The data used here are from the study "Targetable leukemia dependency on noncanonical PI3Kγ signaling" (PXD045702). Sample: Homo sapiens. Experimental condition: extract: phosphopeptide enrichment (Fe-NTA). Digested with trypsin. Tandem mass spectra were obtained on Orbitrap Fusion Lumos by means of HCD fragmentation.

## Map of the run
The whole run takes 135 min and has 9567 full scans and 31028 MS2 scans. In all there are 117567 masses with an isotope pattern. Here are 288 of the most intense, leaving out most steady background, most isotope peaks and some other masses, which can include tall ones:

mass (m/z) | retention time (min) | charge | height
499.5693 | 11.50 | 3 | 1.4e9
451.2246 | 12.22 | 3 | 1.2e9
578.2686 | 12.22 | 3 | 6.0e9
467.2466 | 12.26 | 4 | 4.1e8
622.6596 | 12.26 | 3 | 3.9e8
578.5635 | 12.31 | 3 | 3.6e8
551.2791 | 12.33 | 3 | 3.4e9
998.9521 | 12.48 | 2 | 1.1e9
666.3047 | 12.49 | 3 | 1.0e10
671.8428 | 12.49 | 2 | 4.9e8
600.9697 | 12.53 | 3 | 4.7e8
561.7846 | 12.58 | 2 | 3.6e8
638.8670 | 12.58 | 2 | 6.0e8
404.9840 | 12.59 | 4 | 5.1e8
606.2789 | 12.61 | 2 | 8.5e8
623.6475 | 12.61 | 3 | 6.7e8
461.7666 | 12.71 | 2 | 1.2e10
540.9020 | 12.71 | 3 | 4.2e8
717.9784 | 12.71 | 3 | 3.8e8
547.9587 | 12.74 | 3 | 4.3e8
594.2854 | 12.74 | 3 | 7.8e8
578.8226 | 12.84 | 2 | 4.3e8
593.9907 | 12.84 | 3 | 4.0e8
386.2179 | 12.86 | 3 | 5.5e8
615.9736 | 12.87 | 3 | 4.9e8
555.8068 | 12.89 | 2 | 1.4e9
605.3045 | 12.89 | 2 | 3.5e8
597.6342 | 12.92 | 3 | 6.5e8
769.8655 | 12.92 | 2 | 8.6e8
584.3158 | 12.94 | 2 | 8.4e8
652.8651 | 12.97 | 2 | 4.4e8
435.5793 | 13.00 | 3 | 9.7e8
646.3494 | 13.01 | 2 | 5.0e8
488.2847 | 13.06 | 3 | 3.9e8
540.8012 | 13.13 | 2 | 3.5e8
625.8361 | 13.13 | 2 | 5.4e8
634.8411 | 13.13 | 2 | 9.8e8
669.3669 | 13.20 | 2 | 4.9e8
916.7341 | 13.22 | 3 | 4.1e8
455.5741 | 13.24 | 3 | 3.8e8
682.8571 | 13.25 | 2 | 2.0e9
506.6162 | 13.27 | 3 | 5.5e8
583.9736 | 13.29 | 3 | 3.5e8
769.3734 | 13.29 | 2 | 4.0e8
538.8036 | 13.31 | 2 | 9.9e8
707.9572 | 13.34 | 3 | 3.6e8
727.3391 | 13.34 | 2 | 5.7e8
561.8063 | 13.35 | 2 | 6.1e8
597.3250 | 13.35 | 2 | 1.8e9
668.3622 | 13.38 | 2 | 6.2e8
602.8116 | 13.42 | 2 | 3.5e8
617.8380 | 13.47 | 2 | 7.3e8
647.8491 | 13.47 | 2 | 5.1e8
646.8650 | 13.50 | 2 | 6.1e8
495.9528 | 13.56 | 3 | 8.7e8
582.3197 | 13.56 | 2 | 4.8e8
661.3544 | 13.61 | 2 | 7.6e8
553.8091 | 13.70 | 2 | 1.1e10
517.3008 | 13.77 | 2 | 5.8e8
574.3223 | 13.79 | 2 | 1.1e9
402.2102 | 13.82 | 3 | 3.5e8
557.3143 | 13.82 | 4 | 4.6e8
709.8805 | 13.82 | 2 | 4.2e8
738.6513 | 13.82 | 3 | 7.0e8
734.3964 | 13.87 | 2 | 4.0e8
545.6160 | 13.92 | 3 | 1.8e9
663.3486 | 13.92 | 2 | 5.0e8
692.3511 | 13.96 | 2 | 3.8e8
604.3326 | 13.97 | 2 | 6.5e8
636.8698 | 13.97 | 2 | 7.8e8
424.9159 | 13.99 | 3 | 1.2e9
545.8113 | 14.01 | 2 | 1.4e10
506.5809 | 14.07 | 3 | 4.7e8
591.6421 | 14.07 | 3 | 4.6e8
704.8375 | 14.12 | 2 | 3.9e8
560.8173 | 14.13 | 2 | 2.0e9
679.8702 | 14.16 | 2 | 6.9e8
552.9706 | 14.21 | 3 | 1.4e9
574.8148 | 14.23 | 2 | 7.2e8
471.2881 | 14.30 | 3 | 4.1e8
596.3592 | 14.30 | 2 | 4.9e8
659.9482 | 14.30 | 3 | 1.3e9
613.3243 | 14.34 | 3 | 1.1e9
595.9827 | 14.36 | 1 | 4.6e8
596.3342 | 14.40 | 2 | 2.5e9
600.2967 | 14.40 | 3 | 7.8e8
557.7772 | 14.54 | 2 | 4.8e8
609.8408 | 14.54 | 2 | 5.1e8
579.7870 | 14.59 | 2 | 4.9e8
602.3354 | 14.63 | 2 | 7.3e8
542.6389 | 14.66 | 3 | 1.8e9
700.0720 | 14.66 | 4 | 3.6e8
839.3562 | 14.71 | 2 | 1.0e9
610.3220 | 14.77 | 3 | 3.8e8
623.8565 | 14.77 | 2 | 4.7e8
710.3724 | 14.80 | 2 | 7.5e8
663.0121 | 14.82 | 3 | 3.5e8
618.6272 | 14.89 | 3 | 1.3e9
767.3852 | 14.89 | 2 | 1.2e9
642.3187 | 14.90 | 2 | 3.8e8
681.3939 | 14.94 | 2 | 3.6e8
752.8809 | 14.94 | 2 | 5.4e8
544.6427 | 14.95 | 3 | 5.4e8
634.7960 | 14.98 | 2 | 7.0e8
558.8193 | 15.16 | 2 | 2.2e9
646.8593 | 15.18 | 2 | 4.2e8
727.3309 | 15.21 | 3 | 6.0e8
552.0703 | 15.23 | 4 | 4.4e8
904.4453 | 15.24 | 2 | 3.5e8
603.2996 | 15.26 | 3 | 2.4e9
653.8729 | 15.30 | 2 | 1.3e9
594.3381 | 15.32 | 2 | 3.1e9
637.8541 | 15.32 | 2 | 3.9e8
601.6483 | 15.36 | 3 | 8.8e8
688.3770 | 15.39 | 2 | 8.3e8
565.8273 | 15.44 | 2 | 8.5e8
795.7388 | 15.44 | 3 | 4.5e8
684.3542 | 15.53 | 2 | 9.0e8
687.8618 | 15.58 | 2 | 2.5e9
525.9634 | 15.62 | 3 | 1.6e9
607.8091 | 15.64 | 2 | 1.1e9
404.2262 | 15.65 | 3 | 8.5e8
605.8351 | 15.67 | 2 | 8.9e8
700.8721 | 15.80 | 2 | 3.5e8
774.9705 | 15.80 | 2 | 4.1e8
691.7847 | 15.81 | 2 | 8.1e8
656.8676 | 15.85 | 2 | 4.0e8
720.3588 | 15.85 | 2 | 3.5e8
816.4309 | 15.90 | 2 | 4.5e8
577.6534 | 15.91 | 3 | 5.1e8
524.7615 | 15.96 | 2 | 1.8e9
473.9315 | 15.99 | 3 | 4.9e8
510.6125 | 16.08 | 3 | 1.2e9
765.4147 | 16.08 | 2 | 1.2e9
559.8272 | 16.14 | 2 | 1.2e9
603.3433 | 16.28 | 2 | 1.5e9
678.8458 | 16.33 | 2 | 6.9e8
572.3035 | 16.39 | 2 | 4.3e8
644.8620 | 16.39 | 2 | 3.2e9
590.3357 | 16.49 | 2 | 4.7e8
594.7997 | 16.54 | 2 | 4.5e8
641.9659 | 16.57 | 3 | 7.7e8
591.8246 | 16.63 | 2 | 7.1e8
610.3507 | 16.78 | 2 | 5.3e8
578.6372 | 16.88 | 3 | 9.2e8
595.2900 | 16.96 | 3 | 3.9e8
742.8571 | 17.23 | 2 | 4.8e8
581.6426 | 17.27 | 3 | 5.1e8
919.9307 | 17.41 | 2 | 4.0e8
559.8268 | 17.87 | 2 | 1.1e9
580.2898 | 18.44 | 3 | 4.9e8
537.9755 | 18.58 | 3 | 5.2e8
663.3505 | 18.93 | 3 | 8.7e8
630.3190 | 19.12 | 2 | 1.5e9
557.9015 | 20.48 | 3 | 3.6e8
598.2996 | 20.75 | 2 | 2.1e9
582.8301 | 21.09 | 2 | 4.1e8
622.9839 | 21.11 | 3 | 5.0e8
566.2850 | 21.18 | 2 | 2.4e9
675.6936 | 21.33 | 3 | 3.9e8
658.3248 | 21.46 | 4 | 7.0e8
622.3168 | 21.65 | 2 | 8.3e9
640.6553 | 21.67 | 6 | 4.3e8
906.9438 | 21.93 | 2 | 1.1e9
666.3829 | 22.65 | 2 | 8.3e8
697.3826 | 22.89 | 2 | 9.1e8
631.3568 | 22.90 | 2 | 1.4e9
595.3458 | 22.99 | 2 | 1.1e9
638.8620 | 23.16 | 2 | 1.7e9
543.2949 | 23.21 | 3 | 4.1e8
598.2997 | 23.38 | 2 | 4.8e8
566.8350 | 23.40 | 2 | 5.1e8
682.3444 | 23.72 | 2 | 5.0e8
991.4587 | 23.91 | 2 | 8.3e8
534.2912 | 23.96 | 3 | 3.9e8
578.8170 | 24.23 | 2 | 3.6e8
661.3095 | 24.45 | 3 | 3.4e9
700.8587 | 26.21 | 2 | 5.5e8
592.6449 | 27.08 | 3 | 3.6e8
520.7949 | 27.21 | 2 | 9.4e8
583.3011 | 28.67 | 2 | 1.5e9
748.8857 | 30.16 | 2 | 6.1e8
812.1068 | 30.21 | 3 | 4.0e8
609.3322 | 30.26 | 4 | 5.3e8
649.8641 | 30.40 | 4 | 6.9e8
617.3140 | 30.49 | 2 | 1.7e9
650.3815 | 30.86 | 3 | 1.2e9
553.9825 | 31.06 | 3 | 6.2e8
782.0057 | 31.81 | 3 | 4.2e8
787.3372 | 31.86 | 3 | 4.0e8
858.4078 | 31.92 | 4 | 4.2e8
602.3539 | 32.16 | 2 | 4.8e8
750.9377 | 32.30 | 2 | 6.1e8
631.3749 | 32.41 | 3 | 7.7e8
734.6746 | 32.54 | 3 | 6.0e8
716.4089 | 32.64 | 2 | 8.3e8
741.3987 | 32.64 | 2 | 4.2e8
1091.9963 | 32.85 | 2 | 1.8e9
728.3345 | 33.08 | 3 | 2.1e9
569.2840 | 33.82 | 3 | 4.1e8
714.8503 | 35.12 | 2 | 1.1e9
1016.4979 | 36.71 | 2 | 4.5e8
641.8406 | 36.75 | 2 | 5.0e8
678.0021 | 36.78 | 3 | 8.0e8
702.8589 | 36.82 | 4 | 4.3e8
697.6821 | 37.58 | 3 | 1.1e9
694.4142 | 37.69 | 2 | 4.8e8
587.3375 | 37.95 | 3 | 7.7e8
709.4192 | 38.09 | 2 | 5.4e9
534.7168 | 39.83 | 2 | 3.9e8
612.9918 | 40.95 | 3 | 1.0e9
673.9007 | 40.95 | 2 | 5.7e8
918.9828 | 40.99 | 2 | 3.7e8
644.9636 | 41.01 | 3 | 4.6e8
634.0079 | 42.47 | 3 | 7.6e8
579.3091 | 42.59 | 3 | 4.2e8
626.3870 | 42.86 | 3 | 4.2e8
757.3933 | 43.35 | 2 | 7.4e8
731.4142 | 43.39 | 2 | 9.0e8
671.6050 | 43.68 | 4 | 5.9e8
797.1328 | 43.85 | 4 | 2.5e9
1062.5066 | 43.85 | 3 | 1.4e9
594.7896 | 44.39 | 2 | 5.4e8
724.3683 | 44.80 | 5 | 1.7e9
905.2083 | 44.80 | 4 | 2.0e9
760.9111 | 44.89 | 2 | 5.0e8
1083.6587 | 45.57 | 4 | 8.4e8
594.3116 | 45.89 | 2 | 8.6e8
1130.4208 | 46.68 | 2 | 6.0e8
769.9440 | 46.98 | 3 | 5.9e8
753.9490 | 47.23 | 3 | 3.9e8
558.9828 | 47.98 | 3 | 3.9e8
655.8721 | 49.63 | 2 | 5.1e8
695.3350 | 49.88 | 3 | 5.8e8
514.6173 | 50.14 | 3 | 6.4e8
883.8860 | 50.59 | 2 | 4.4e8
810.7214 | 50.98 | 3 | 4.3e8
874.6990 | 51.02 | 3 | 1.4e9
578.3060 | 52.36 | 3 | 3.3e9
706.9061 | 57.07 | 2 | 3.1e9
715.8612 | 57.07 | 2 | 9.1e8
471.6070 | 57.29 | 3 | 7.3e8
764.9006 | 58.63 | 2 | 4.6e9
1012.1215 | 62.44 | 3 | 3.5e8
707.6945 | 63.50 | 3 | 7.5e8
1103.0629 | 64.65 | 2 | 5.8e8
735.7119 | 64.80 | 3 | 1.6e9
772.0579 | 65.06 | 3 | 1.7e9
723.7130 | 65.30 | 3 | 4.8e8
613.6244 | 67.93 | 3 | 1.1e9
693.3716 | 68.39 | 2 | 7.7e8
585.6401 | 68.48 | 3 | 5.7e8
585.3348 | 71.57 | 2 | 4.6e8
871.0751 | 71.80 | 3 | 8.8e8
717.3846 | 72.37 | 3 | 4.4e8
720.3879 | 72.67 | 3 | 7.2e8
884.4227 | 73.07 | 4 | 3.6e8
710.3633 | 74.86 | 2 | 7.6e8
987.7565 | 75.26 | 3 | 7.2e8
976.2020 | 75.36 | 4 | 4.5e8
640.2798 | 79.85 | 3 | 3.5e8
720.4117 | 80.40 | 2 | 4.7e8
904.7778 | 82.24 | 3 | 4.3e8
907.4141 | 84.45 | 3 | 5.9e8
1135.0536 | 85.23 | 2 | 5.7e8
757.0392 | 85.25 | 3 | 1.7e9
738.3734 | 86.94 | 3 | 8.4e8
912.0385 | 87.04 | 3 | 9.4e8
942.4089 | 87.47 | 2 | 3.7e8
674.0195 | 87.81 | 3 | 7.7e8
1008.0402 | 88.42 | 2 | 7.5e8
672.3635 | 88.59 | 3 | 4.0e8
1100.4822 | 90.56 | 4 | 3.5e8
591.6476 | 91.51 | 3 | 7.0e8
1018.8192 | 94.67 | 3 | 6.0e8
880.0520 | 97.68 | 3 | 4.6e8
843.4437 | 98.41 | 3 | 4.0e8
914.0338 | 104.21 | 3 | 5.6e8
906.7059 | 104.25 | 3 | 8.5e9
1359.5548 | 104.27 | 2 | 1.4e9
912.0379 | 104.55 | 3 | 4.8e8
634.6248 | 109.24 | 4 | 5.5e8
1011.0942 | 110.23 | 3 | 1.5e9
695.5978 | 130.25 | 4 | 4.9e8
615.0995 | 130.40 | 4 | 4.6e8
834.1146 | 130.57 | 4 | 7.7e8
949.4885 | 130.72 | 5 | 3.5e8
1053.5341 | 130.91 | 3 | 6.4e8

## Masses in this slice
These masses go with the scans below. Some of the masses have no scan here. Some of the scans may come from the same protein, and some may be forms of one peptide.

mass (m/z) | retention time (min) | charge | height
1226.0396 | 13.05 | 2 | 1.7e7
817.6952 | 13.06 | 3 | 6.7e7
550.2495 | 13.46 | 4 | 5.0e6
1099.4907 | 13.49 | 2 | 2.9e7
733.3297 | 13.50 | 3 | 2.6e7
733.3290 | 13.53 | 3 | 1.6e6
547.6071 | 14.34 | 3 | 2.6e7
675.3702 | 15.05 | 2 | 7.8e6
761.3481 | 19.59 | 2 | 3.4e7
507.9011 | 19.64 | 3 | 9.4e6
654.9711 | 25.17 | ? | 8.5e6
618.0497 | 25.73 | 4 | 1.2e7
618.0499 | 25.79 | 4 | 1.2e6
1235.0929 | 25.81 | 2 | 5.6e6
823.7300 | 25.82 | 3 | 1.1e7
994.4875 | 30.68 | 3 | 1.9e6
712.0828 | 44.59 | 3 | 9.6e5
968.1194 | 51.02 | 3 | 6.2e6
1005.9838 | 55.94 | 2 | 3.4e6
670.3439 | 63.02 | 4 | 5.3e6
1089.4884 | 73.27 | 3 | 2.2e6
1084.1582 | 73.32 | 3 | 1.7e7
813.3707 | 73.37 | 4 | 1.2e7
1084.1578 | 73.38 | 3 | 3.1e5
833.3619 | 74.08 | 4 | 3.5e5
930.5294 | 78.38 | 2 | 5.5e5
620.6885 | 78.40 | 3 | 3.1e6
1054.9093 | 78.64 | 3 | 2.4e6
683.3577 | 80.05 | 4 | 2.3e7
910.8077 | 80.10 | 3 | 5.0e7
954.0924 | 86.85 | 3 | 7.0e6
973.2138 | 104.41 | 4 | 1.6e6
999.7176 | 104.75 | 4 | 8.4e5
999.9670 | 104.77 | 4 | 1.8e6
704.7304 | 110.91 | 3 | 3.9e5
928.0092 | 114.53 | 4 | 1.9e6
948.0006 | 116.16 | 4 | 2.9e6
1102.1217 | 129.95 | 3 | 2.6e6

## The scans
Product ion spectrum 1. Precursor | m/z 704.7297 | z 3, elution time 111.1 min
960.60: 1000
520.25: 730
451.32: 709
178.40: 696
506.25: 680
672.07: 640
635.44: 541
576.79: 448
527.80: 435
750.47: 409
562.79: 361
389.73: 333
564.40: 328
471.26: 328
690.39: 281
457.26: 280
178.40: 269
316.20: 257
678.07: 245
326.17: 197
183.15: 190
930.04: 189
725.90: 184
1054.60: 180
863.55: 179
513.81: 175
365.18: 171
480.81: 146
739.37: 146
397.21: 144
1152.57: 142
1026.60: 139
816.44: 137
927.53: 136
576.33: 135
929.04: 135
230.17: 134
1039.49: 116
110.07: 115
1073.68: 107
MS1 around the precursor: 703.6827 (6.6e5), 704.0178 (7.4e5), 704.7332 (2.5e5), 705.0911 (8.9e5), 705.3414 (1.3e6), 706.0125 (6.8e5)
Best candidate: [+304.2071]-RTS[+79.9663]FYLPLDAIK[+304.2071]
Estimated confidence: leaning
Competing matches: [+304.2071]-RT[+79.9663]SFYLPLDAIK[+304.2071] (doubtful)
Same sequence; the site is what is uncertain.
From: Isoform 2 of Ras association domain-containing protein 5 (RASSF5, Q8WWW0-2) (or a close relative)
Annotation (top candidate): 451.32 is y1+, 564.40 is y2+, 635.44 is y3+, 750.47 is y4+, 863.55 is y5+, 960.60 is y6+, 480.81 is y6++, 1073.68 is y7+, 365.18 is b3++, 1039.49 is b5+, 520.25 is b5++, 1152.57 is b6+, 576.79 is b6++, 739.37 is b9++, 316.20 is b3-H3PO4++, 389.73 is b4-H3PO4++, 471.26 is b5-H3PO4++, 1054.60 is b6-H3PO4+, 527.80 is b6-H3PO4++, 576.33 is b7-H3PO4++, 690.39 is b9-H3PO4++, 725.90 is b10-H3PO4++, 672.07 is parent-H3PO4+++, 326.17 is internal PLD, 397.21 is internal PLDA

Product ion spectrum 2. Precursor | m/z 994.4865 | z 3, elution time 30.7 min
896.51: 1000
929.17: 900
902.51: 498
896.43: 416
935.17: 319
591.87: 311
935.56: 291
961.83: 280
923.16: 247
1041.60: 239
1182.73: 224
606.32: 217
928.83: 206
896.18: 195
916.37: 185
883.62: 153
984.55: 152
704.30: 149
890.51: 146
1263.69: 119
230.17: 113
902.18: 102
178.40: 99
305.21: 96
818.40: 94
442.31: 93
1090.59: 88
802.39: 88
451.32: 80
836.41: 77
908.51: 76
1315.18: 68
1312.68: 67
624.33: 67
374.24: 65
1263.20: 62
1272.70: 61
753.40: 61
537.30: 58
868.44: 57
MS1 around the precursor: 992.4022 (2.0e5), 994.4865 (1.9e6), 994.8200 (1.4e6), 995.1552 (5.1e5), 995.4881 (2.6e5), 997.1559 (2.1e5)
Best candidate: [+304.2071]-S[+79.9663]YS[+79.9663]PDGK[+304.2071]ES[+79.9663]PSDK[+304.2071]K[+304.2071]
Estimated confidence: fairly confident
Competing matches: nothing close
From: Matrin-3 (MATR3, P43243)
Annotation: 451.32 is y1+, 883.62 is y2+, 442.31 is y2++, 1182.73 is y5+, 591.87 is y5++, 984.55 is y9++, 1090.59 is y11++, 935.56 is y9-H3PO4++, 1041.60 is y11-H3PO4++, 537.30 is b2-H3PO4+, 704.30 is b3-H3PO4+, 916.37 is b5-H3PO4+, 961.83 is parent-H3PO4+++, 305.21 is cleaved tag

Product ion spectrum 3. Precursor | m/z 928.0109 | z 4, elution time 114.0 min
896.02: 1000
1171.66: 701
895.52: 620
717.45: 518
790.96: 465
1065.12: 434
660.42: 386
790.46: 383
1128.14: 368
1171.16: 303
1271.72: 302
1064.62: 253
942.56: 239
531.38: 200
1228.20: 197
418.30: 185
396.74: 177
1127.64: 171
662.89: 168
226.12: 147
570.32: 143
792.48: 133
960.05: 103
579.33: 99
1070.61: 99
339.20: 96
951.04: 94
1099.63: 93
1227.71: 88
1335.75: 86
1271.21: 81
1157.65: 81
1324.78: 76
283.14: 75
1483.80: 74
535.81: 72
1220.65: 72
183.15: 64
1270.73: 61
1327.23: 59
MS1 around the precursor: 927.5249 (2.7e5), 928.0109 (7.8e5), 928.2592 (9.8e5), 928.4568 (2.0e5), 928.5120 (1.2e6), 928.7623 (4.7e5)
Best candidate: [+304.2071]-ILEGPQQSLSGS[+79.9663]PLQPIPASPPPQIPPGLRPR
Estimated confidence: fairly confident
Competing matches: nothing close
From: DNA-directed RNA polymerase I subunit RPA34 (POLR1G, O15446)
Annotation: 792.48 is y7+, 396.74 is y7++, 1324.78 is y12+, 662.89 is y12++, 790.46 is y15++, 895.52 is y17++, 1064.62 is y20++, 418.30 is b1+, 531.38 is b2+, 660.42 is b3+, 717.45 is b4+, 942.56 is b6+, 1070.61 is b7+, 1157.65 is b8+, 1270.73 is b9+, 951.04 is y18-NH3++, 1127.64 is y22-H3PO4++, 1171.16 is y23-H3PO4++, 1227.71 is y24-H3PO4++, 1271.21 is y25-H3PO4++, 1483.80 is b12-H3PO4+, 226.12 is internal PQ, 283.14 is internal GPQ, 339.20 is internal PLQ, 790.96 is y15++ M+1, 896.02 is y17++ M+1, 1065.12 is y20++ M+1, 1128.14 is y22-H3PO4++ M+1, 1171.66 is y23-H3PO4++ M+1, 1228.20 is y24-H3PO4++ M+1

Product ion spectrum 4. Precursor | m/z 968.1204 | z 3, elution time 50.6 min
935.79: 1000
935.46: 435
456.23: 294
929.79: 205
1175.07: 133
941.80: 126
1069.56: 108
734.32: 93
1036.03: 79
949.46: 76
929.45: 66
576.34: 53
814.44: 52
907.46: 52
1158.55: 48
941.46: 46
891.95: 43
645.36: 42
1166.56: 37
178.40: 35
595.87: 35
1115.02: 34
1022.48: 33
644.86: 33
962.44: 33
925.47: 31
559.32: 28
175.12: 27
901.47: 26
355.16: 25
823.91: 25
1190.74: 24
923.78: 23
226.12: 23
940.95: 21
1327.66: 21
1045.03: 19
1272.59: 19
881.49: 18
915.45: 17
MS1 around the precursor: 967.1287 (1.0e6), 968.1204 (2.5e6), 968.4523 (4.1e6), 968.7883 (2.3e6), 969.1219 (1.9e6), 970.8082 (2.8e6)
Best candidate: [+304.2071]-RDS[+79.9663]FDDRGPSLNPVLDYDHGSR
Estimated confidence: confident
Competing matches: nothing close
From: Matrin-3 (MATR3, P43243)
Annotation: 175.12 is y1+, 456.23 is y4+, 734.32 is y6+, 962.44 is y8+, 1158.55 is y10+, 1272.59 is y11+, 891.95 is y16++, 949.46 is y17++, 576.34 is b2+, 940.95 is y17-NH3++, 1115.02 is y20-H3PO4++, 559.32 is b2-NH3+, 645.36 is b3-H3PO4+, 907.46 is b5-H3PO4+, 1022.48 is b6-H3PO4+, 823.91 is b12-H3PO4++, 1036.03 is b16-H3PO4++, 1175.07 is b18-H3PO4++, 935.46 is parent-H3PO4+++, 935.79 is parent-H3PO4+++ M+1, 941.46 is y17-NH3++ M+1

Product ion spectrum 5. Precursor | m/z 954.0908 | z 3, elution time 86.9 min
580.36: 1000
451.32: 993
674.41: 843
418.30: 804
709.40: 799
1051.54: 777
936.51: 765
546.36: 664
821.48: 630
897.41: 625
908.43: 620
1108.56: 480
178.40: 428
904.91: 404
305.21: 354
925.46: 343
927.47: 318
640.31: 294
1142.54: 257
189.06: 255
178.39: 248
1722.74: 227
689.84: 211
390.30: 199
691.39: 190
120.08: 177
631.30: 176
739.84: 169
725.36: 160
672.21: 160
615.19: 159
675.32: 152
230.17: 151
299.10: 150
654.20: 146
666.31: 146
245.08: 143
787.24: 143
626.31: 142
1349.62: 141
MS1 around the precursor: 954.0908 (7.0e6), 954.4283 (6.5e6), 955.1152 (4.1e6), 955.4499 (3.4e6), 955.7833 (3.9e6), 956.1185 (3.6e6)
Best candidate: unknown

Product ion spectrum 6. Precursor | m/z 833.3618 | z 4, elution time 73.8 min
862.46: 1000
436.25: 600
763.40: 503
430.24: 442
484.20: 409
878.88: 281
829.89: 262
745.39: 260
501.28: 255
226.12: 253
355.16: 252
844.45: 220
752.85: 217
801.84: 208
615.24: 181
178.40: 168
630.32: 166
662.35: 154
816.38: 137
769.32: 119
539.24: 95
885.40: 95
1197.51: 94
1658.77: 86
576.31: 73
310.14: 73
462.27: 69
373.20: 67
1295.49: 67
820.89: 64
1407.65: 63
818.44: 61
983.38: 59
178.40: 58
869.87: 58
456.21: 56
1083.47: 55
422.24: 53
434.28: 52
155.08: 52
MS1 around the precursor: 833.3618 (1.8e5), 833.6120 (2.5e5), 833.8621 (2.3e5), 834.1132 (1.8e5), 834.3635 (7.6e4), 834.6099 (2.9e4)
Best candidate: [+304.2071]-MPETVPQEEMPGPPLNS[+79.9663]ES[+79.9663]GEEAPTGR
Estimated confidence: fairly confident
Competing matches: nothing close
From: DNA-directed RNA polymerase I subunit RPA34 (POLR1G, O15446)
Annotation: 430.24 is y4+, 501.28 is y5+, 630.32 is y6+, 816.38 is y8+, 983.38 is y9+, 436.25 is b1+, 662.35 is b3+, 763.40 is b4+, 862.46 is b5+, 885.40 is y9-H3PO4+, 1295.49 is y12-H3PO4+, 801.84 is y15-H3PO4++, 878.88 is y17-H3PO4++, 745.39 is b4-H2O+, 844.45 is b5-H2O+, 155.08 is internal PG, 226.12 is internal PQ, 355.16 is internal PQE, 422.24 is internal PPLN, 462.27 is internal PGPPL, 484.20 is internal PQEE, 576.31 is internal PGPPLN, 615.24 is internal PQEEM

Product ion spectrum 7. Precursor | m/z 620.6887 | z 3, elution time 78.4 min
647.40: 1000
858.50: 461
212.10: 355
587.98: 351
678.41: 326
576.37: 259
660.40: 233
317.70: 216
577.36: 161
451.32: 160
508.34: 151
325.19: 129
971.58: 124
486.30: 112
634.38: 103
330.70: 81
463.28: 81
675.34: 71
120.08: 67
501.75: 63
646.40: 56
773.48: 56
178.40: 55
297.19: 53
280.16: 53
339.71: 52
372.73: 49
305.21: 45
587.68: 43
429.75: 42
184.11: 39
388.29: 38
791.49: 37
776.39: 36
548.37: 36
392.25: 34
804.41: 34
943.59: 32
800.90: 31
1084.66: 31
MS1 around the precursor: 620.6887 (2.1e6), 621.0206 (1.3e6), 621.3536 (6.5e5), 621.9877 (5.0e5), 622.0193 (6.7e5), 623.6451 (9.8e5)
Best candidate: [+304.2071]-SALAPNLLTS[+79.9663]GK[+304.2071]
Estimated confidence: confident
Competing matches: nothing close
From: DNA-directed RNA polymerase I subunit RPA34 (POLR1G, O15446)
Annotation: 451.32 is y1+, 508.34 is y2+, 675.34 is y3+, 776.39 is y4+, 392.25 is b1+, 463.28 is b2+, 576.37 is b3+, 647.40 is b4+, 858.50 is b6+, 971.58 is b7+, 1084.66 is b8+, 577.36 is y3-H3PO4+, 678.41 is y4-H3PO4+, 339.71 is y4-H3PO4++, 791.49 is y5-H3PO4+, 548.37 is a3+, 943.59 is a7+, 184.11 is internal PN-CO, 212.10 is internal PN, 325.19 is internal PNL, 305.21 is cleaved tag

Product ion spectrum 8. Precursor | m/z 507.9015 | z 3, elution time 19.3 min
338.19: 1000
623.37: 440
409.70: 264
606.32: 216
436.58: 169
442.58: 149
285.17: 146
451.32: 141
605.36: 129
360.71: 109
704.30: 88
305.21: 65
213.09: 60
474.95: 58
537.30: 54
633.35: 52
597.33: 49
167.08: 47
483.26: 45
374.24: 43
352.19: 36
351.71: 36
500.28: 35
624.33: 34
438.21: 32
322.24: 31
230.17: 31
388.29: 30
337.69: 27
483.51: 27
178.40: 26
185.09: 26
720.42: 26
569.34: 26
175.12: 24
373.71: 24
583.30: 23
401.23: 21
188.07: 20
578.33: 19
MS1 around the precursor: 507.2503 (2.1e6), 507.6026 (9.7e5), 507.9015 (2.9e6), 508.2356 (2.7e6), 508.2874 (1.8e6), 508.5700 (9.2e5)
Best candidate: [+304.2071]-S[+79.9663]YS[+79.9663]PDGK[+304.2071]
Estimated confidence: fairly confident
Competing matches: nothing close
From: Matrin-3 (MATR3, P43243)
Annotation: 451.32 is y1+, 623.37 is y3+, 720.42 is y4+, 360.71 is y4++, 605.36 is y3-H2O+, 351.71 is y4-H2O++, 537.30 is b2-H3PO4+, 704.30 is b3-H3PO4+, 305.21 is cleaved tag

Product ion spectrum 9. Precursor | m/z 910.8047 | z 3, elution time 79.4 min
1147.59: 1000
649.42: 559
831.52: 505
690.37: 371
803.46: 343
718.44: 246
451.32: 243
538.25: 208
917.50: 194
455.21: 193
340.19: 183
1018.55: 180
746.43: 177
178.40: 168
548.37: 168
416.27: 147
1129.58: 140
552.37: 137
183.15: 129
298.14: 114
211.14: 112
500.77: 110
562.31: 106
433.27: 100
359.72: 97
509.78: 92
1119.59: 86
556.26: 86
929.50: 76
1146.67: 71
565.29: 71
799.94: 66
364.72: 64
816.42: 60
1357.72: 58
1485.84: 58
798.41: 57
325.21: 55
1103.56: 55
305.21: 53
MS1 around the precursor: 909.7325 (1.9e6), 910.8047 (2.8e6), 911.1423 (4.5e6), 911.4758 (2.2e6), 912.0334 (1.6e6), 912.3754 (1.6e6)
Best candidate: [+304.2071]-QEQINTEPLEDTVLS[+79.9663]PTK[+304.2071]
Estimated confidence: confident
Competing matches: nothing close
From: DNA-directed RNA polymerase I subunit RPA34 (POLR1G, O15446)
Annotation: 451.32 is y1+, 552.37 is y2+, 649.42 is y3+, 325.21 is y3++, 816.42 is y4+, 929.50 is y5+, 433.27 is b1+, 562.31 is b2+, 690.37 is b3+, 803.46 is b4+, 917.50 is b5+, 1018.55 is b6+, 1147.59 is b7+, 1357.72 is b9+, 718.44 is y4-H3PO4+, 798.41 is y4-H2O+, 359.72 is y4-H3PO4++, 831.52 is y5-H3PO4+, 416.27 is y5-H3PO4++, 1146.67 is y8-H3PO4+, 1485.84 is y11-H3PO4+, 1129.58 is b7-H2O+, 1119.59 is a7+, 183.15 is internal PL-CO, 211.14 is internal PL, 340.19 is internal EPL, 455.21 is internal PLED, 556.26 is internal PLEDT, 305.21 is cleaved tag

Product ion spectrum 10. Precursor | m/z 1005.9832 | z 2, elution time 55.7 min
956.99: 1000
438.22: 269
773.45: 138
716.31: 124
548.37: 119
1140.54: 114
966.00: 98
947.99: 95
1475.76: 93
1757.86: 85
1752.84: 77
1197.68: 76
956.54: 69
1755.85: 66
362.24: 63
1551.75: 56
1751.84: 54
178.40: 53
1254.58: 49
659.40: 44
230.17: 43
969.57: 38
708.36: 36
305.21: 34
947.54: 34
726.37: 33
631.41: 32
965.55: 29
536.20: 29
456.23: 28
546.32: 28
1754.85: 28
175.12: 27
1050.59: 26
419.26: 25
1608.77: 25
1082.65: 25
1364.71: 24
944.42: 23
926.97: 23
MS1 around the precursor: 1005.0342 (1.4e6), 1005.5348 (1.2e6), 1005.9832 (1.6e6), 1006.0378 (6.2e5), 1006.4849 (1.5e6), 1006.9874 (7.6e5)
Best candidate: [+304.2071]-GPSLNPVLDYDHGS[+79.9663]R
Estimated confidence: confident
Competing matches: nothing close
From: Matrin-3 (MATR3, P43243)
Annotation: 175.12 is y1+, 536.20 is y4+, 362.24 is b1+, 546.32 is b3+, 659.40 is b4+, 773.45 is b5+, 969.57 is b7+, 1082.65 is b8+, 1197.68 is b9+, 1475.76 is b11+, 438.22 is y4-H3PO4+, 716.31 is y6-H3PO4+, 944.42 is y8-H3PO4+, 1140.54 is y10-H3PO4+, 1254.58 is y11-H3PO4+, 1551.75 is y14-H3PO4+, 631.41 is a4+, 956.99 is parent-H3PO4++, 305.21 is cleaved tag

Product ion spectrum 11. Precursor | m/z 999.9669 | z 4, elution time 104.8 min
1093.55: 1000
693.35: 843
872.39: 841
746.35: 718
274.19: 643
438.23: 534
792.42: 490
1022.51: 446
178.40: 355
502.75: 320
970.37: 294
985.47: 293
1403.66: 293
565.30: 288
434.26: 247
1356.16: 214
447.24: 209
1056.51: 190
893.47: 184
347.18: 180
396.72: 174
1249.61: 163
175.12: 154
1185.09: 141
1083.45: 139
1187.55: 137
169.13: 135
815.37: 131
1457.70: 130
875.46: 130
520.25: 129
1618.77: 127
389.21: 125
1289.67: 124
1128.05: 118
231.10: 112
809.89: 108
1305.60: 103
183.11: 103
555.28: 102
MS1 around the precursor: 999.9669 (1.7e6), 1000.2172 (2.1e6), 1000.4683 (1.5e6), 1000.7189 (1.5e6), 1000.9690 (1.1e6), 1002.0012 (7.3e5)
Best candidate: [+304.2071]-EMQVTEAPVTQEAVN[+0.9840]GHGALEVDMALGS[+79.9663]PEMDVR with an M+1 precursor
Estimated confidence: fairly confident
Competing matches: nothing close
From: DNA-directed RNA polymerase I subunit RPA34 (POLR1G, O15446)
Annotation: 175.12 is y1+, 274.19 is y2+, 389.21 is y3+, 520.25 is y4+, 746.35 is y6+, 970.37 is y8+, 1083.45 is y9+, 434.26 is b1+, 565.30 is b2+, 693.35 is b3+, 792.42 is b4+, 893.47 is b5+, 1022.51 is b6+, 1093.55 is b7+, 1289.67 is b9+, 1128.05 is b19++, 1356.16 is b23++, 815.37 is y7-H3PO4+, 872.39 is y8-H3PO4+, 985.47 is y9-H3PO4+, 1056.51 is y10-H3PO4+, 1187.55 is y11-H3PO4+, 875.46 is b5-H2O+, 231.10 is internal TE, 555.28 is internal PVTQE

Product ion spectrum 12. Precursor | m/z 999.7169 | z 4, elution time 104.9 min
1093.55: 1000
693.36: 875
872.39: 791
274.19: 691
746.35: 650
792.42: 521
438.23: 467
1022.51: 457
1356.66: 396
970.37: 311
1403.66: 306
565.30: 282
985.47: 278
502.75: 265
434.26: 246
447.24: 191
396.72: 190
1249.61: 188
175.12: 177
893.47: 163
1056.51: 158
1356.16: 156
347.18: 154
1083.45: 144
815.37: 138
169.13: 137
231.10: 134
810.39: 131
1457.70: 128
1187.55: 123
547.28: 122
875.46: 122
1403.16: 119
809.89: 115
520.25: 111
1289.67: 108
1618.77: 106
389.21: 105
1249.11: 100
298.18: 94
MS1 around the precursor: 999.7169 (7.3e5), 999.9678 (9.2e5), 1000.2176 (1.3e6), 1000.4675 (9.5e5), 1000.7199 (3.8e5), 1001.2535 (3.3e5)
Best candidate: [+304.2071]-EMQVTEAPVTQEAVN[+0.9840]GHGALEVDMALGS[+79.9663]PEMDVR
Estimated confidence: fairly confident
Competing matches: nothing close
From: DNA-directed RNA polymerase I subunit RPA34 (POLR1G, O15446)
Annotation: 175.12 is y1+, 274.19 is y2+, 389.21 is y3+, 520.25 is y4+, 746.35 is y6+, 970.37 is y8+, 1083.45 is y9+, 434.26 is b1+, 565.30 is b2+, 693.36 is b3+, 792.42 is b4+, 893.47 is b5+, 1022.51 is b6+, 1093.55 is b7+, 1289.67 is b9+, 1249.11 is b21++, 1356.16 is b23++, 815.37 is y7-H3PO4+, 872.39 is y8-H3PO4+, 985.47 is y9-H3PO4+, 1056.51 is y10-H3PO4+, 1187.55 is y11-H3PO4+, 1403.16 is y27-H3PO4++, 875.46 is b5-H2O+, 231.10 is internal TE, 298.18 is internal PVT, 1249.61 is b21++ M+1, 1356.66 is b23++ M+1, 1403.66 is y27-H3PO4++ M+1

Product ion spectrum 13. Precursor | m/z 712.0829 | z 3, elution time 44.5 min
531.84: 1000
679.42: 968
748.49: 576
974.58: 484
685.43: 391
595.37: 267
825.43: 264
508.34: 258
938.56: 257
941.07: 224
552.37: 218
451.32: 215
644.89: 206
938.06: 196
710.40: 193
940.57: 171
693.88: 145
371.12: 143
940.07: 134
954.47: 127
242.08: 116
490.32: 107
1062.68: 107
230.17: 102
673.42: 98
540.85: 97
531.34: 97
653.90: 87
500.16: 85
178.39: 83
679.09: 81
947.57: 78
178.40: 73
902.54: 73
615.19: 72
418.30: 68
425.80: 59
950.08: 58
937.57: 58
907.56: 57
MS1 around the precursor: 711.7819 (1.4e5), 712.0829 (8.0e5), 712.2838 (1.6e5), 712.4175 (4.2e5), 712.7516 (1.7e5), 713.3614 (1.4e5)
Best candidate: [+304.2071]-LK[+304.2071]ET[+79.9663]PEPVTK[+304.2071]
Estimated confidence: confident
Competing matches: nothing close
From: Uncharacterized protein C3orf38 (C3orf38, Q5JPI3)
Annotation: 451.32 is y1+, 552.37 is y2+, 748.49 is y4+, 974.58 is y6+, 418.30 is b1+, 425.80 is b2++, 490.32 is b3++, 693.88 is b6++, 1062.68 is b4-H3PO4+, 531.84 is b4-H3PO4++, 644.89 is b6-H3PO4++, 679.42 is parent-H3PO4+++

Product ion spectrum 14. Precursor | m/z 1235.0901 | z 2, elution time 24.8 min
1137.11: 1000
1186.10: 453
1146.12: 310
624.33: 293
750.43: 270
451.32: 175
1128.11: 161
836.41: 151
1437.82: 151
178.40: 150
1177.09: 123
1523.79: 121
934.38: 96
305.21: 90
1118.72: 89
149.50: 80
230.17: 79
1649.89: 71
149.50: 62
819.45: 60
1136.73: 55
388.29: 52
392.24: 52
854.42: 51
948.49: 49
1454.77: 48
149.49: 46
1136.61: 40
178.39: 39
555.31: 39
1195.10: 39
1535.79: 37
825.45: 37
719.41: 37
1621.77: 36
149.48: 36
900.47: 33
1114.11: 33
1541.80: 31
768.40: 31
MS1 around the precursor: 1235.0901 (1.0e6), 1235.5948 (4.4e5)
Best candidate: [+304.2071]-SYS[+79.9663]PDGK[+304.2071]ES[+79.9663]PSDK[+304.2071]
Estimated confidence: fairly confident
Competing matches: nothing close
From: Matrin-3 (MATR3, P43243)
Annotation: 451.32 is y1+, 750.43 is y4+, 1535.79 is y8+, 768.40 is y8++, 392.24 is b1+, 555.31 is b2+, 934.38 is b5+, 819.45 is y5-H3PO4+, 948.49 is y6-H3PO4+, 1437.82 is y8-H3PO4+, 719.41 is y8-H3PO4++, 1649.89 is y10-H3PO4+, 825.45 is y10-H3PO4++, 624.33 is b3-H3PO4+, 836.41 is b5-H3PO4+, 1454.77 is b8-H3PO4+, 1621.77 is b9-H3PO4+, 1186.10 is parent-H3PO4++, 305.21 is cleaved tag

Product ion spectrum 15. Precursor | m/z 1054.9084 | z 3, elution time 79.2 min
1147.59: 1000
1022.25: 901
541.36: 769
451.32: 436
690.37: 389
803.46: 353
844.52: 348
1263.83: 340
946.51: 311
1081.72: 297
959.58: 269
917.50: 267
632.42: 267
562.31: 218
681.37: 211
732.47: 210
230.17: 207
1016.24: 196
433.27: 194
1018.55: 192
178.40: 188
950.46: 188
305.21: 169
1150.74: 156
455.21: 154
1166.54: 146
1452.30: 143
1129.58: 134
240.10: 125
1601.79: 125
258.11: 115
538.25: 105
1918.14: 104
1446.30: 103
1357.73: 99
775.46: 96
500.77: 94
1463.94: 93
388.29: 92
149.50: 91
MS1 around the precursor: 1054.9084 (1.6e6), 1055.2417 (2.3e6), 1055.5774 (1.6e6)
Compared with scan 9, this peptide measures about 432.31 Da heavier. The peaks in common include that scan's b2+, b3+, b4+, b5+, b6+, b7+, b9+ and y1+. Shifted by that mass, divided by the ion's charge: that scan's y3+ to 1081.72 (y4+ here), y3++ to 541.36 (y4++ here).
Best candidate: [+304.2071]-QEQINTEPLEDTVLS[+79.9663]PTK[+304.2071]K[+304.2071]
Estimated confidence: confident
Competing matches: nothing close
From: DNA-directed RNA polymerase I subunit RPA34 (POLR1G, O15446)
Annotation: 451.32 is y1+, 1081.72 is y4+, 541.36 is y4++, 433.27 is b1+, 562.31 is b2+, 690.37 is b3+, 803.46 is b4+, 917.50 is b5+, 1018.55 is b6+, 1147.59 is b7+, 1357.73 is b9+, 1601.79 is b11+, 1150.74 is y5-H3PO4+, 1263.83 is y6-H3PO4+, 632.42 is y6-H3PO4++, 1463.94 is y8-H3PO4+, 732.47 is y8-H3PO4++, 1918.14 is y12-H3PO4+, 959.58 is y12-H3PO4++, 1129.58 is b7-H2O+, 775.46 is a4+, 1022.25 is parent-H3PO4+++, 240.10 is internal EQ-H2O, 258.11 is internal EQ, 455.21 is internal PLED, 305.21 is cleaved tag

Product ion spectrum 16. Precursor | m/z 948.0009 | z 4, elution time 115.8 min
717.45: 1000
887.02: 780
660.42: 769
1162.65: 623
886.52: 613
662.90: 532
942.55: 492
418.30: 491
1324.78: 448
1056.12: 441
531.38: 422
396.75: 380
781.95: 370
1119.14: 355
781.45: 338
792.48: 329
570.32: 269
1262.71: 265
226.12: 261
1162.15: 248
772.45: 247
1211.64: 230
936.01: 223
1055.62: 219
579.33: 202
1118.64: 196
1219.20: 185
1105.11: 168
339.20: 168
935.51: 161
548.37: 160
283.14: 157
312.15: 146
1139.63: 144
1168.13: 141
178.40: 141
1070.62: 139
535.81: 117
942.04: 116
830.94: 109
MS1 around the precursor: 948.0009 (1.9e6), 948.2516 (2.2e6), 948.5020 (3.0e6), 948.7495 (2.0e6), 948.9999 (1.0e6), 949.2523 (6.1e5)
Against scan 3, the neutral mass is about 79.96 Da heavier. Recurring here: scan 3's b3+, b4+, b6+, b7+, y7+, y7++, y12+ and y12++. Moved by the same mass, divided by the ion's charge: scan 3's y17++ to 935.51.
Best candidate: [+304.2071]-ILEGPQQSLSGS[+79.9663]PLQPIPAS[+79.9663]PPPQIPPGLRPR
Estimated confidence: leaning
Competing matches: [+304.2071]-ILEGPQQSLS[+79.9663]GSPLQPIPAS[+79.9663]PPPQIPPGLRPR (doubtful); [+304.2071]-ILEGPQQS[+79.9663]LSGSPLQPIPAS[+79.9663]PPPQIPPGLRPR (doubtful)
Same sequence; the site is what is uncertain.
From: DNA-directed RNA polymerase I subunit RPA34 (POLR1G, O15446)
Annotation (top candidate): 792.48 is y7+, 396.75 is y7++, 1324.78 is y12+, 662.90 is y12++, 935.51 is y17++, 418.30 is b1+, 531.38 is b2+, 660.42 is b3+, 717.45 is b4+, 942.55 is b6+, 1070.62 is b7+, 781.45 is y15-H3PO4++, 886.52 is y17-H3PO4++, 1055.62 is y20-H3PO4++, 1139.63 is b8-H2O+, 226.12 is internal PQ, 283.14 is internal GPQ, 339.20 is internal PLQ, 781.95 is y15-H3PO4++ M+1, 887.02 is y17-H3PO4++ M+1, 936.01 is y17++ M+1, 1056.12 is y20-H3PO4++ M+1

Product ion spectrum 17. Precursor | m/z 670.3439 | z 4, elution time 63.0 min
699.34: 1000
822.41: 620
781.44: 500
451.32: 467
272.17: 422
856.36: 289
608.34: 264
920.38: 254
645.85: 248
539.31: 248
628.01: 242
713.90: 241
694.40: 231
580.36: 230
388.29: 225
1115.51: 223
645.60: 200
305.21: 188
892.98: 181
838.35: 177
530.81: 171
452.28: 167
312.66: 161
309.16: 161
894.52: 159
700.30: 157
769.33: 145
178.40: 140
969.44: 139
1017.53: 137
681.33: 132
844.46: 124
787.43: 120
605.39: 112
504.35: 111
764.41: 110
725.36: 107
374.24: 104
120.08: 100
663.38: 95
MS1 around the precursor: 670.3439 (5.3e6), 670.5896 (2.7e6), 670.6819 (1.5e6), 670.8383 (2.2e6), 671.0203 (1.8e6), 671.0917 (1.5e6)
Best candidate: [+304.2071]-FSC[+57.0215]PPNFTAK[+304.2071]PPASES[+79.9663]PR
Estimated confidence: fairly confident
Competing matches: [+304.2071]-FSC[+57.0215]PPNFTAK[+304.2071]PPAS[+79.9663]ESPR (doubtful)
Same sequence; the site is what is uncertain.
From: DNA-directed RNA polymerase I subunit RPA34 (POLR1G, O15446)
Annotation (top candidate): 272.17 is y2+, 920.38 is y8+, 452.28 is b1+, 539.31 is b2+, 699.34 is b3+, 725.36 is y7-H3PO4+, 822.41 is y8-H3PO4+, 663.38 is y10-H3PO4++, 713.90 is y11-H3PO4++, 787.43 is y12-H3PO4++, 844.46 is y13-H3PO4++, 892.98 is y14-H3PO4++, 681.33 is b3-H2O+, 309.16 is internal PPN, 504.35 is internal AK[+304.2071], 605.39 is internal TAK[+304.2071], 120.08 is imm F, 305.21 is cleaved tag

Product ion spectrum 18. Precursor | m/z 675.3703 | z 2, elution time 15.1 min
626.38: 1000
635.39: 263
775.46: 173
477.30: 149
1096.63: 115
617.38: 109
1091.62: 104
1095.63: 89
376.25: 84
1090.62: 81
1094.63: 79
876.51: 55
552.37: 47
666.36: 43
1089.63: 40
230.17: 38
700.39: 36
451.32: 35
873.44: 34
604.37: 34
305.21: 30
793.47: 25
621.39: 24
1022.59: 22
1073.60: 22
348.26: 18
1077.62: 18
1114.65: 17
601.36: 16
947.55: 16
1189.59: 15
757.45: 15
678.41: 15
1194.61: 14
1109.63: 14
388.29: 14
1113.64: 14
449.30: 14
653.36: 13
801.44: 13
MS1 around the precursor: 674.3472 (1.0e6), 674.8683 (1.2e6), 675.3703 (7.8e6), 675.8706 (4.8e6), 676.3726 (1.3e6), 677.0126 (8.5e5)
Best candidate: [+304.2071]-ATPGS[+79.9663]TK[+304.2071]
Estimated confidence: confident
Competing matches: nothing close
From: DNA-directed RNA polymerase I subunit RPA34 (POLR1G, O15446)
Annotation: 451.32 is y1+, 552.37 is y2+, 873.44 is y5+, 376.25 is b1+, 477.30 is b2+, 621.39 is y3-H3PO4+, 678.41 is y4-H3PO4+, 775.46 is y5-H3PO4+, 876.51 is y6-H3PO4+, 700.39 is b5-H3PO4+, 801.44 is b6-H3PO4+, 348.26 is a1+, 449.30 is a2+, 626.38 is parent-H3PO4++, 666.36 is parent-H2O++, 305.21 is cleaved tag

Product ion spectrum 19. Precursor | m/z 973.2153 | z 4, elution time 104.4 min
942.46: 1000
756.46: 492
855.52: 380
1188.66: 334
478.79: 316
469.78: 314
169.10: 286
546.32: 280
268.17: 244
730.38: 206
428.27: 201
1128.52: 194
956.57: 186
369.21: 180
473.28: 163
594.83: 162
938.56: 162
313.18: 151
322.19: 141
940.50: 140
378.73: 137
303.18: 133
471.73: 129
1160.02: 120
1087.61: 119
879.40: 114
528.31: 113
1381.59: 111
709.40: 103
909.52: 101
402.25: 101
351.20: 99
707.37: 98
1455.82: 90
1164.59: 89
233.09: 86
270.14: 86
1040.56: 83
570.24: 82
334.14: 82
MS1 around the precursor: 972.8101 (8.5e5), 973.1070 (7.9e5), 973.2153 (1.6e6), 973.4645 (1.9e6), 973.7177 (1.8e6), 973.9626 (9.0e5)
Best candidate: [+304.2071]-GPSPLVTMTPAVPAVT[+79.9663]PVDEESSDGEPDQEAVQR
Estimated confidence: tentative
Competing matches: [+304.2071]-GPSPLVTMTPAVPAVTPVDEES[+79.9663]SDGEPDQEAVQR (doubtful); [+304.2071]-GPSPLVTMTPAVPAVTPVDEESS[+79.9663]DGEPDQEAVQR (doubtful)
Same sequence; the site is what is uncertain.
From: Isoform 4 of Serine/threonine-protein kinase SIK3 (SIK3, Q9Y2K2-8)
Annotation (top candidate): 303.18 is y2+, 402.25 is y3+, 473.28 is y4+, 730.38 is y6+, 942.46 is y8+, 471.73 is y8++, 1128.52 is y10+, 546.32 is b3+, 756.46 is b5+, 855.52 is b6+, 956.57 is b7+, 1087.61 is b8+, 1188.66 is b9+, 1455.82 is b12+, 528.31 is b3-H2O+, 938.56 is b7-H2O+, 169.10 is internal PA, 233.09 is internal TM, 268.17 is internal PAV, 270.14 is internal TPA, 334.14 is internal TMT, 369.21 is internal TPAV, 570.24 is internal PVDEE

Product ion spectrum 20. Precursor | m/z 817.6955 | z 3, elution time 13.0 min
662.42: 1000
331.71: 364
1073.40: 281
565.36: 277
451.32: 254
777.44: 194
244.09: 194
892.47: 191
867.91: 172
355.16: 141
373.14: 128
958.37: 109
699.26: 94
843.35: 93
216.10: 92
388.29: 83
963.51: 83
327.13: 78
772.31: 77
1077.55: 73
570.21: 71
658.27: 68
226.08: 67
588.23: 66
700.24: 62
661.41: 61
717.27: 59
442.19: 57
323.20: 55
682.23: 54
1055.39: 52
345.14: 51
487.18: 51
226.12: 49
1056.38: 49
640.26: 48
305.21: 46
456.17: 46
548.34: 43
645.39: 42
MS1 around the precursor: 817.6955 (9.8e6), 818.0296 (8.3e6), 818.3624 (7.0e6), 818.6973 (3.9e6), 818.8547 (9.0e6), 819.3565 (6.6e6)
Best candidate: NEENTEPGAESSENADDPNK[+304.2071]
Estimated confidence: confident
Competing matches: nothing close
From: Matrin-3 (MATR3, P43243)
Annotation: 451.32 is y1+, 565.36 is y2+, 662.42 is y3+, 331.71 is y3++, 777.44 is y4+, 892.47 is y5+, 963.51 is y6+, 1077.55 is y7+, 867.91 is y14++, 244.09 is b2+, 373.14 is b3+, 487.18 is b4+, 588.23 is b5+, 717.27 is b6+, 548.34 is y2-NH3+, 645.39 is y3-NH3+, 323.20 is y3-NH3++, 226.08 is b2-H2O+, 570.21 is b5-H2O+, 699.26 is b6-H2O+, 700.24 is b6-NH3+, 216.10 is a2+, 345.14 is a3+, 226.12 is internal PGA, 327.13 is internal DPN, 355.16 is internal EPGA, 442.19 is internal NTEP, 305.21 is cleaved tag

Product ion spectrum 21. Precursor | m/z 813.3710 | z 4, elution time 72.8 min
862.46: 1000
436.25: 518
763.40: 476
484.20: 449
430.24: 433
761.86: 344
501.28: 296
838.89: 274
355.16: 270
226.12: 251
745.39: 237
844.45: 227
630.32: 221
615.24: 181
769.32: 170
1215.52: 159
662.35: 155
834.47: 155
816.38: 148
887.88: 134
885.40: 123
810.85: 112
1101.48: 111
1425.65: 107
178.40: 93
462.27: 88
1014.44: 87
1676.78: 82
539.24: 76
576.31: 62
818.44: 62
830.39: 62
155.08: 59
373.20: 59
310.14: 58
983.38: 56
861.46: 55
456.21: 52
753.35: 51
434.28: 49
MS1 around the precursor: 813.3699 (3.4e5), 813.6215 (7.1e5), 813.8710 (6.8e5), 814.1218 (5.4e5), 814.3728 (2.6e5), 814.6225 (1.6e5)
Relative to scan 6, this peptide measures about 79.96 Da lighter. The peaks in common include scan 6's b3+, b4+, b5+, y4+, y5+, y6+, y8+ and y9+.
Best candidate: [+304.2071]-MPETVPQEEMPGPPLNSES[+79.9663]GEEAPTGR
Estimated confidence: confident
Competing matches: nothing close
From: DNA-directed RNA polymerase I subunit RPA34 (POLR1G, O15446)
Annotation: 430.24 is y4+, 501.28 is y5+, 630.32 is y6+, 816.38 is y8+, 983.38 is y9+, 810.85 is y15++, 887.88 is y17++, 436.25 is b1+, 662.35 is b3+, 763.40 is b4+, 862.46 is b5+, 885.40 is y9-H3PO4+, 1014.44 is y10-H3PO4+, 1101.48 is y11-H3PO4+, 1215.52 is y12-H3PO4+, 1425.65 is y14-H3PO4+, 761.86 is y15-H3PO4++, 1676.78 is y17-H3PO4+, 838.89 is y17-H3PO4++, 745.39 is b4-H2O+, 844.45 is b5-H2O+, 834.47 is a5+, 155.08 is internal PG, 226.12 is internal PQ, 355.16 is internal PQE, 462.27 is internal PGPPL, 484.20 is internal PQEE, 576.31 is internal PGPPLN, 615.24 is internal PQEEM

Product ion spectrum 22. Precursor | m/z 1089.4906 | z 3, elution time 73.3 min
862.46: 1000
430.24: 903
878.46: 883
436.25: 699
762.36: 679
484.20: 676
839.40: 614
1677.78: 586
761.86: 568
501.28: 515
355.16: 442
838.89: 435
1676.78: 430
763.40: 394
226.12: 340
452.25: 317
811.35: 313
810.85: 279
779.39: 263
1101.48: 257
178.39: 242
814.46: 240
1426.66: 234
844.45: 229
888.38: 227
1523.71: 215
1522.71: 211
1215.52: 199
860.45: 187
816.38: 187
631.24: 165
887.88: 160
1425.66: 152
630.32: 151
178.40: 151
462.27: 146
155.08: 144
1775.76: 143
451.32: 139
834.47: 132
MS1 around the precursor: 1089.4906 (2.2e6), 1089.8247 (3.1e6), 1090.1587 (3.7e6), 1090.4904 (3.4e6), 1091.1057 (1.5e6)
Compared with scan 21, the neutral mass is about 16.00 Da heavier. Recurring here: that scan's b4+, b5+, y4+, y5+, y6+, y8+, y15++ and y17++.
Best candidate: [+304.2071]-MPETVPQEEM[+15.9949]PGPPLNSES[+79.9663]GEEAPTGR
Estimated confidence: tentative
Competing matches: [+304.2071]-M[+15.9949]PETVPQEEMPGPPLNSES[+79.9663]GEEAPTGR (doubtful); [+304.2071]-MPETVPQEEM[+15.9949]PGPPLNS[+79.9663]ESGEEAPTGR (doubtful)
Same sequence; the site is what is uncertain.
From: DNA-directed RNA polymerase I subunit RPA34 (POLR1G, O15446)
Annotation (top candidate): 430.24 is y4+, 501.28 is y5+, 630.32 is y6+, 816.38 is y8+, 810.85 is y15++, 887.88 is y17++, 436.25 is b1+, 763.40 is b4+, 862.46 is b5+, 1101.48 is y11-H3PO4+, 1215.52 is y12-H3PO4+, 1425.66 is y14-H3PO4+, 1522.71 is y15-H3PO4+, 761.86 is y15-H3PO4++, 1676.78 is y17-H3PO4+, 838.89 is y17-H3PO4++, 844.45 is b5-H2O+, 834.47 is a5+, 155.08 is internal PG, 226.12 is internal PQ, 355.16 is internal PQE, 462.27 is internal PGPPL, 484.20 is internal PQEE, 631.24 is internal PQEEM[+15.9949], 762.36 is y15-H3PO4++ M+1, 811.35 is y15++ M+1, 839.40 is y17-H3PO4++ M+1, 888.38 is y17++ M+1, 1426.66 is y14-H3PO4+ M+1, 1523.71 is y15-H3PO4+ M+1, 1677.78 is y17-H3PO4+ M+1

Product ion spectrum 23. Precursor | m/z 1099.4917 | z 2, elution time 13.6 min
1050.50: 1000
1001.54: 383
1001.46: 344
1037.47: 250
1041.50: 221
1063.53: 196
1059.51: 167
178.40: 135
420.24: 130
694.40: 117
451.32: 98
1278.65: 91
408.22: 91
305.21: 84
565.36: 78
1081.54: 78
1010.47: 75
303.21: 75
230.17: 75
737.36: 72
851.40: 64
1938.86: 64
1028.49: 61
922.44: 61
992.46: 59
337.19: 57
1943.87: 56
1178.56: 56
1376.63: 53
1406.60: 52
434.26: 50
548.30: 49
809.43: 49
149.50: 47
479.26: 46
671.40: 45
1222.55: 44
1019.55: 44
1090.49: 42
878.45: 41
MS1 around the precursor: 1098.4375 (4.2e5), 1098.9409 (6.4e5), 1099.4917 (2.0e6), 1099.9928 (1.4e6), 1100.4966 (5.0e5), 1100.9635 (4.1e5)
Best candidate: [+304.2071]-DTSENADGQS[+79.9663]DENK[+304.2071]
Estimated confidence: confident
Competing matches: nothing close
From: Matrin-3 (MATR3, P43243)
Annotation: 451.32 is y1+, 565.36 is y2+, 694.40 is y3+, 809.43 is y4+, 420.24 is b1+, 737.36 is b4+, 851.40 is b5+, 922.44 is b6+, 1037.47 is b7+, 1222.55 is b9+, 878.45 is y5-H3PO4+, 1063.53 is y7-H3PO4+, 1178.56 is y8-H3PO4+, 1406.60 is b11-H3PO4+, 1050.50 is parent-H3PO4++, 1090.49 is parent-H2O++, 305.21 is cleaved tag

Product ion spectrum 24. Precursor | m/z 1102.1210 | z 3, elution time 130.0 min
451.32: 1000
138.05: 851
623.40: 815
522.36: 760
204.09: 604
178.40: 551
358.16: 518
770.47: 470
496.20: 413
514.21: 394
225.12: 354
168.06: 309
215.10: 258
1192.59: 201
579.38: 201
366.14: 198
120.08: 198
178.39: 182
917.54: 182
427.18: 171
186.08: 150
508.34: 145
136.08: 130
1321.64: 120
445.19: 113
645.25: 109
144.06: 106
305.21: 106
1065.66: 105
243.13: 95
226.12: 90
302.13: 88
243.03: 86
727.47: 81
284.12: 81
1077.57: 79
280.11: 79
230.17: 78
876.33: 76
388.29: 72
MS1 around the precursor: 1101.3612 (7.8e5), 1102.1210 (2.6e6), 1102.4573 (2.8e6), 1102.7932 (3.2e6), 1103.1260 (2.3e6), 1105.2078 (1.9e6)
Best candidate: [+42.0106]-TVDSSMSS[+79.9663]GYC[+57.0215]SLDEELEDC[+57.0215]FFTAK[+304.2071]
Estimated confidence: doubtful
Competing matches: [+42.0106]-TVDSS[+79.9663]MSSGYC[+57.0215]SLDEELEDC[+57.0215]FFTAK[+304.2071] (doubtful); [+42.0106]-TVDSSMSSGYC[+57.0215]S[+79.9663]LDEELEDC[+57.0215]FFTAK[+304.2071] (doubtful); [+42.0106]-TVDSSMS[+79.9663]SGYC[+57.0215]SLDEELEDC[+57.0215]FFTAK[+304.2071] (doubtful)
Same sequence; the site is what is uncertain.
From: Isoform 2 of Ras association domain-containing protein 5 (RASSF5, Q8WWW0-2)
Annotation (top candidate): 451.32 is y1+, 522.36 is y2+, 623.40 is y3+, 770.47 is y4+, 917.54 is y5+, 1077.57 is y6+, 1192.59 is y7+, 1321.64 is y8+, 144.06 is b1+, 243.13 is b2+, 358.16 is b3+, 445.19 is b4+, 225.12 is b2-H2O+, 427.18 is b4-H2O+, 514.21 is b5-H2O+, 645.25 is b6-H2O+, 876.33 is b9-H3PO4+, 215.10 is internal VD, 284.12 is internal VDS-H2O, 302.13 is internal VDS, 120.08 is imm F, 136.08 is imm Y, 305.21 is cleaved tag

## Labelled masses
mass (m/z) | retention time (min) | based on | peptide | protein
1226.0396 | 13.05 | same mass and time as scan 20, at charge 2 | NEENTEPGAESSENADDPNK[+304.2071] | MATR3
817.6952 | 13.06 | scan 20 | NEENTEPGAESSENADDPNK[+304.2071] | MATR3
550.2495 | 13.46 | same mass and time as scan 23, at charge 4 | [+304.2071]-DTSENADGQS[+79.9663]DENK[+304.2071] | MATR3
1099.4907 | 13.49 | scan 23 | [+304.2071]-DTSENADGQS[+79.9663]DENK[+304.2071] | MATR3
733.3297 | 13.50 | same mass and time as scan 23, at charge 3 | [+304.2071]-DTSENADGQS[+79.9663]DENK[+304.2071] | MATR3
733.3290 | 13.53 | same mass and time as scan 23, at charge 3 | [+304.2071]-DTSENADGQS[+79.9663]DENK[+304.2071] | MATR3
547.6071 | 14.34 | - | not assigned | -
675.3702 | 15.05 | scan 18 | [+304.2071]-ATPGS[+79.9663]TK[+304.2071] | POLR1G
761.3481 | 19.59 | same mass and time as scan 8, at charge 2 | [+304.2071]-S[+79.9663]YS[+79.9663]PDGK[+304.2071] | MATR3
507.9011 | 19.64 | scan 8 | [+304.2071]-S[+79.9663]YS[+79.9663]PDGK[+304.2071] | MATR3
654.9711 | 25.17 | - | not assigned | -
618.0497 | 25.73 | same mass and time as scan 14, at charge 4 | [+304.2071]-SYS[+79.9663]PDGK[+304.2071]ES[+79.9663]PSDK[+304.2071] | MATR3
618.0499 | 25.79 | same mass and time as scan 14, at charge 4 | [+304.2071]-SYS[+79.9663]PDGK[+304.2071]ES[+79.9663]PSDK[+304.2071] | MATR3
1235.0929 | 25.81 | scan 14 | [+304.2071]-SYS[+79.9663]PDGK[+304.2071]ES[+79.9663]PSDK[+304.2071] | MATR3
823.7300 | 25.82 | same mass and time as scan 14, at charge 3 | [+304.2071]-SYS[+79.9663]PDGK[+304.2071]ES[+79.9663]PSDK[+304.2071] | MATR3
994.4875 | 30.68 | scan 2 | [+304.2071]-S[+79.9663]YS[+79.9663]PDGK[+304.2071]ES[+79.9663]PSDK[+304.2071]K[+304.2071] | MATR3
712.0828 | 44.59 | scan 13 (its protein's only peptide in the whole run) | [+304.2071]-LK[+304.2071]ET[+79.9663]PEPVTK[+304.2071] | C3orf38 (rests on one peptide)
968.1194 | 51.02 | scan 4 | [+304.2071]-RDS[+79.9663]FDDRGPSLNPVLDYDHGSR | MATR3
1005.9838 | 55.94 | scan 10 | [+304.2071]-GPSLNPVLDYDHGS[+79.9663]R | MATR3
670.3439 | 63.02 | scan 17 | [+304.2071]-FSC[+57.0215]PPNFTAK[+304.2071]PPASES[+79.9663]PR (site uncertain) | POLR1G
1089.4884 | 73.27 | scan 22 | [+304.2071]-MPETVPQEEM[+15.9949]PGPPLNSES[+79.9663]GEEAPTGR (site uncertain) | POLR1G
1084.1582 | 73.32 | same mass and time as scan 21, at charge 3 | [+304.2071]-MPETVPQEEMPGPPLNSES[+79.9663]GEEAPTGR | POLR1G
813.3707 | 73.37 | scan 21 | [+304.2071]-MPETVPQEEMPGPPLNSES[+79.9663]GEEAPTGR | POLR1G
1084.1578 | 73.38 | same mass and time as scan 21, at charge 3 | [+304.2071]-MPETVPQEEMPGPPLNSES[+79.9663]GEEAPTGR | POLR1G
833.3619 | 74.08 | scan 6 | [+304.2071]-MPETVPQEEMPGPPLNS[+79.9663]ES[+79.9663]GEEAPTGR | POLR1G
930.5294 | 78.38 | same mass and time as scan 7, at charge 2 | [+304.2071]-SALAPNLLTS[+79.9663]GK[+304.2071] | POLR1G
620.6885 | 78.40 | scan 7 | [+304.2071]-SALAPNLLTS[+79.9663]GK[+304.2071] | POLR1G
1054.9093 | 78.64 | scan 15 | [+304.2071]-QEQINTEPLEDTVLS[+79.9663]PTK[+304.2071]K[+304.2071] | POLR1G
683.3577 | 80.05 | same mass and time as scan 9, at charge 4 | [+304.2071]-QEQINTEPLEDTVLS[+79.9663]PTK[+304.2071] | POLR1G
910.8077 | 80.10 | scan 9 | [+304.2071]-QEQINTEPLEDTVLS[+79.9663]PTK[+304.2071] | POLR1G
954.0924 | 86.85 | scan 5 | not assigned | -
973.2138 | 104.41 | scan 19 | [+304.2071]-GPSPLVTMTPAVPAVT[+79.9663]PVDEESSDGEPDQEAVQR (site uncertain) | SIK3
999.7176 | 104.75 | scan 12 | [+304.2071]-EMQVTEAPVTQEAVN[+0.9840]GHGALEVDMALGS[+79.9663]PEMDVR | POLR1G
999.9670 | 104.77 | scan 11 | [+304.2071]-EMQVTEAPVTQEAVN[+0.9840]GHGALEVDMALGS[+79.9663]PEMDVR with an M+1 precursor | POLR1G
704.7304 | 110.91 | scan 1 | [+304.2071]-RTS[+79.9663]FYLPLDAIK[+304.2071] (site uncertain) | RASSF5 (or a close relative)
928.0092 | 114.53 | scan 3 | [+304.2071]-ILEGPQQSLSGS[+79.9663]PLQPIPASPPPQIPPGLRPR | POLR1G
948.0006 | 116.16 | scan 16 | [+304.2071]-ILEGPQQSLSGS[+79.9663]PLQPIPAS[+79.9663]PPPQIPPGLRPR (site uncertain) | POLR1G
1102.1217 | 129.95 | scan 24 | [+42.0106]-TVDSSMSS[+79.9663]GYC[+57.0215]SLDEELEDC[+57.0215]FFTAK[+304.2071] (site uncertain) | RASSF5

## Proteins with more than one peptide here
- Scans 1 and 24: 2 peptides of Isoform 2 of Ras association domain-containing protein 5 (RASSF5, Q8WWW0-2). These scans cover residues 2-26 and 124-135 of its 265 residues. 1 of the peptides could also come from a close relative.
- Scans 2, 4, 8, 10, 14, 20 and 23: 7 peptides of Matrin-3 (MATR3, P43243). These scans cover residues 186-207, 596-609 and 737-770 of its 847 residues.
- Scans 3, 6, 7, 9, 11, 12, 15, 16, 17, 18, 21 and 22: 8 peptides of DNA-directed RNA polymerase I subunit RPA34 (POLR1G, O15446). These scans cover residues 12-29, 117-148, 163-174, 178-211, 271-289, 455-461 and 472-498 of its 510 residues.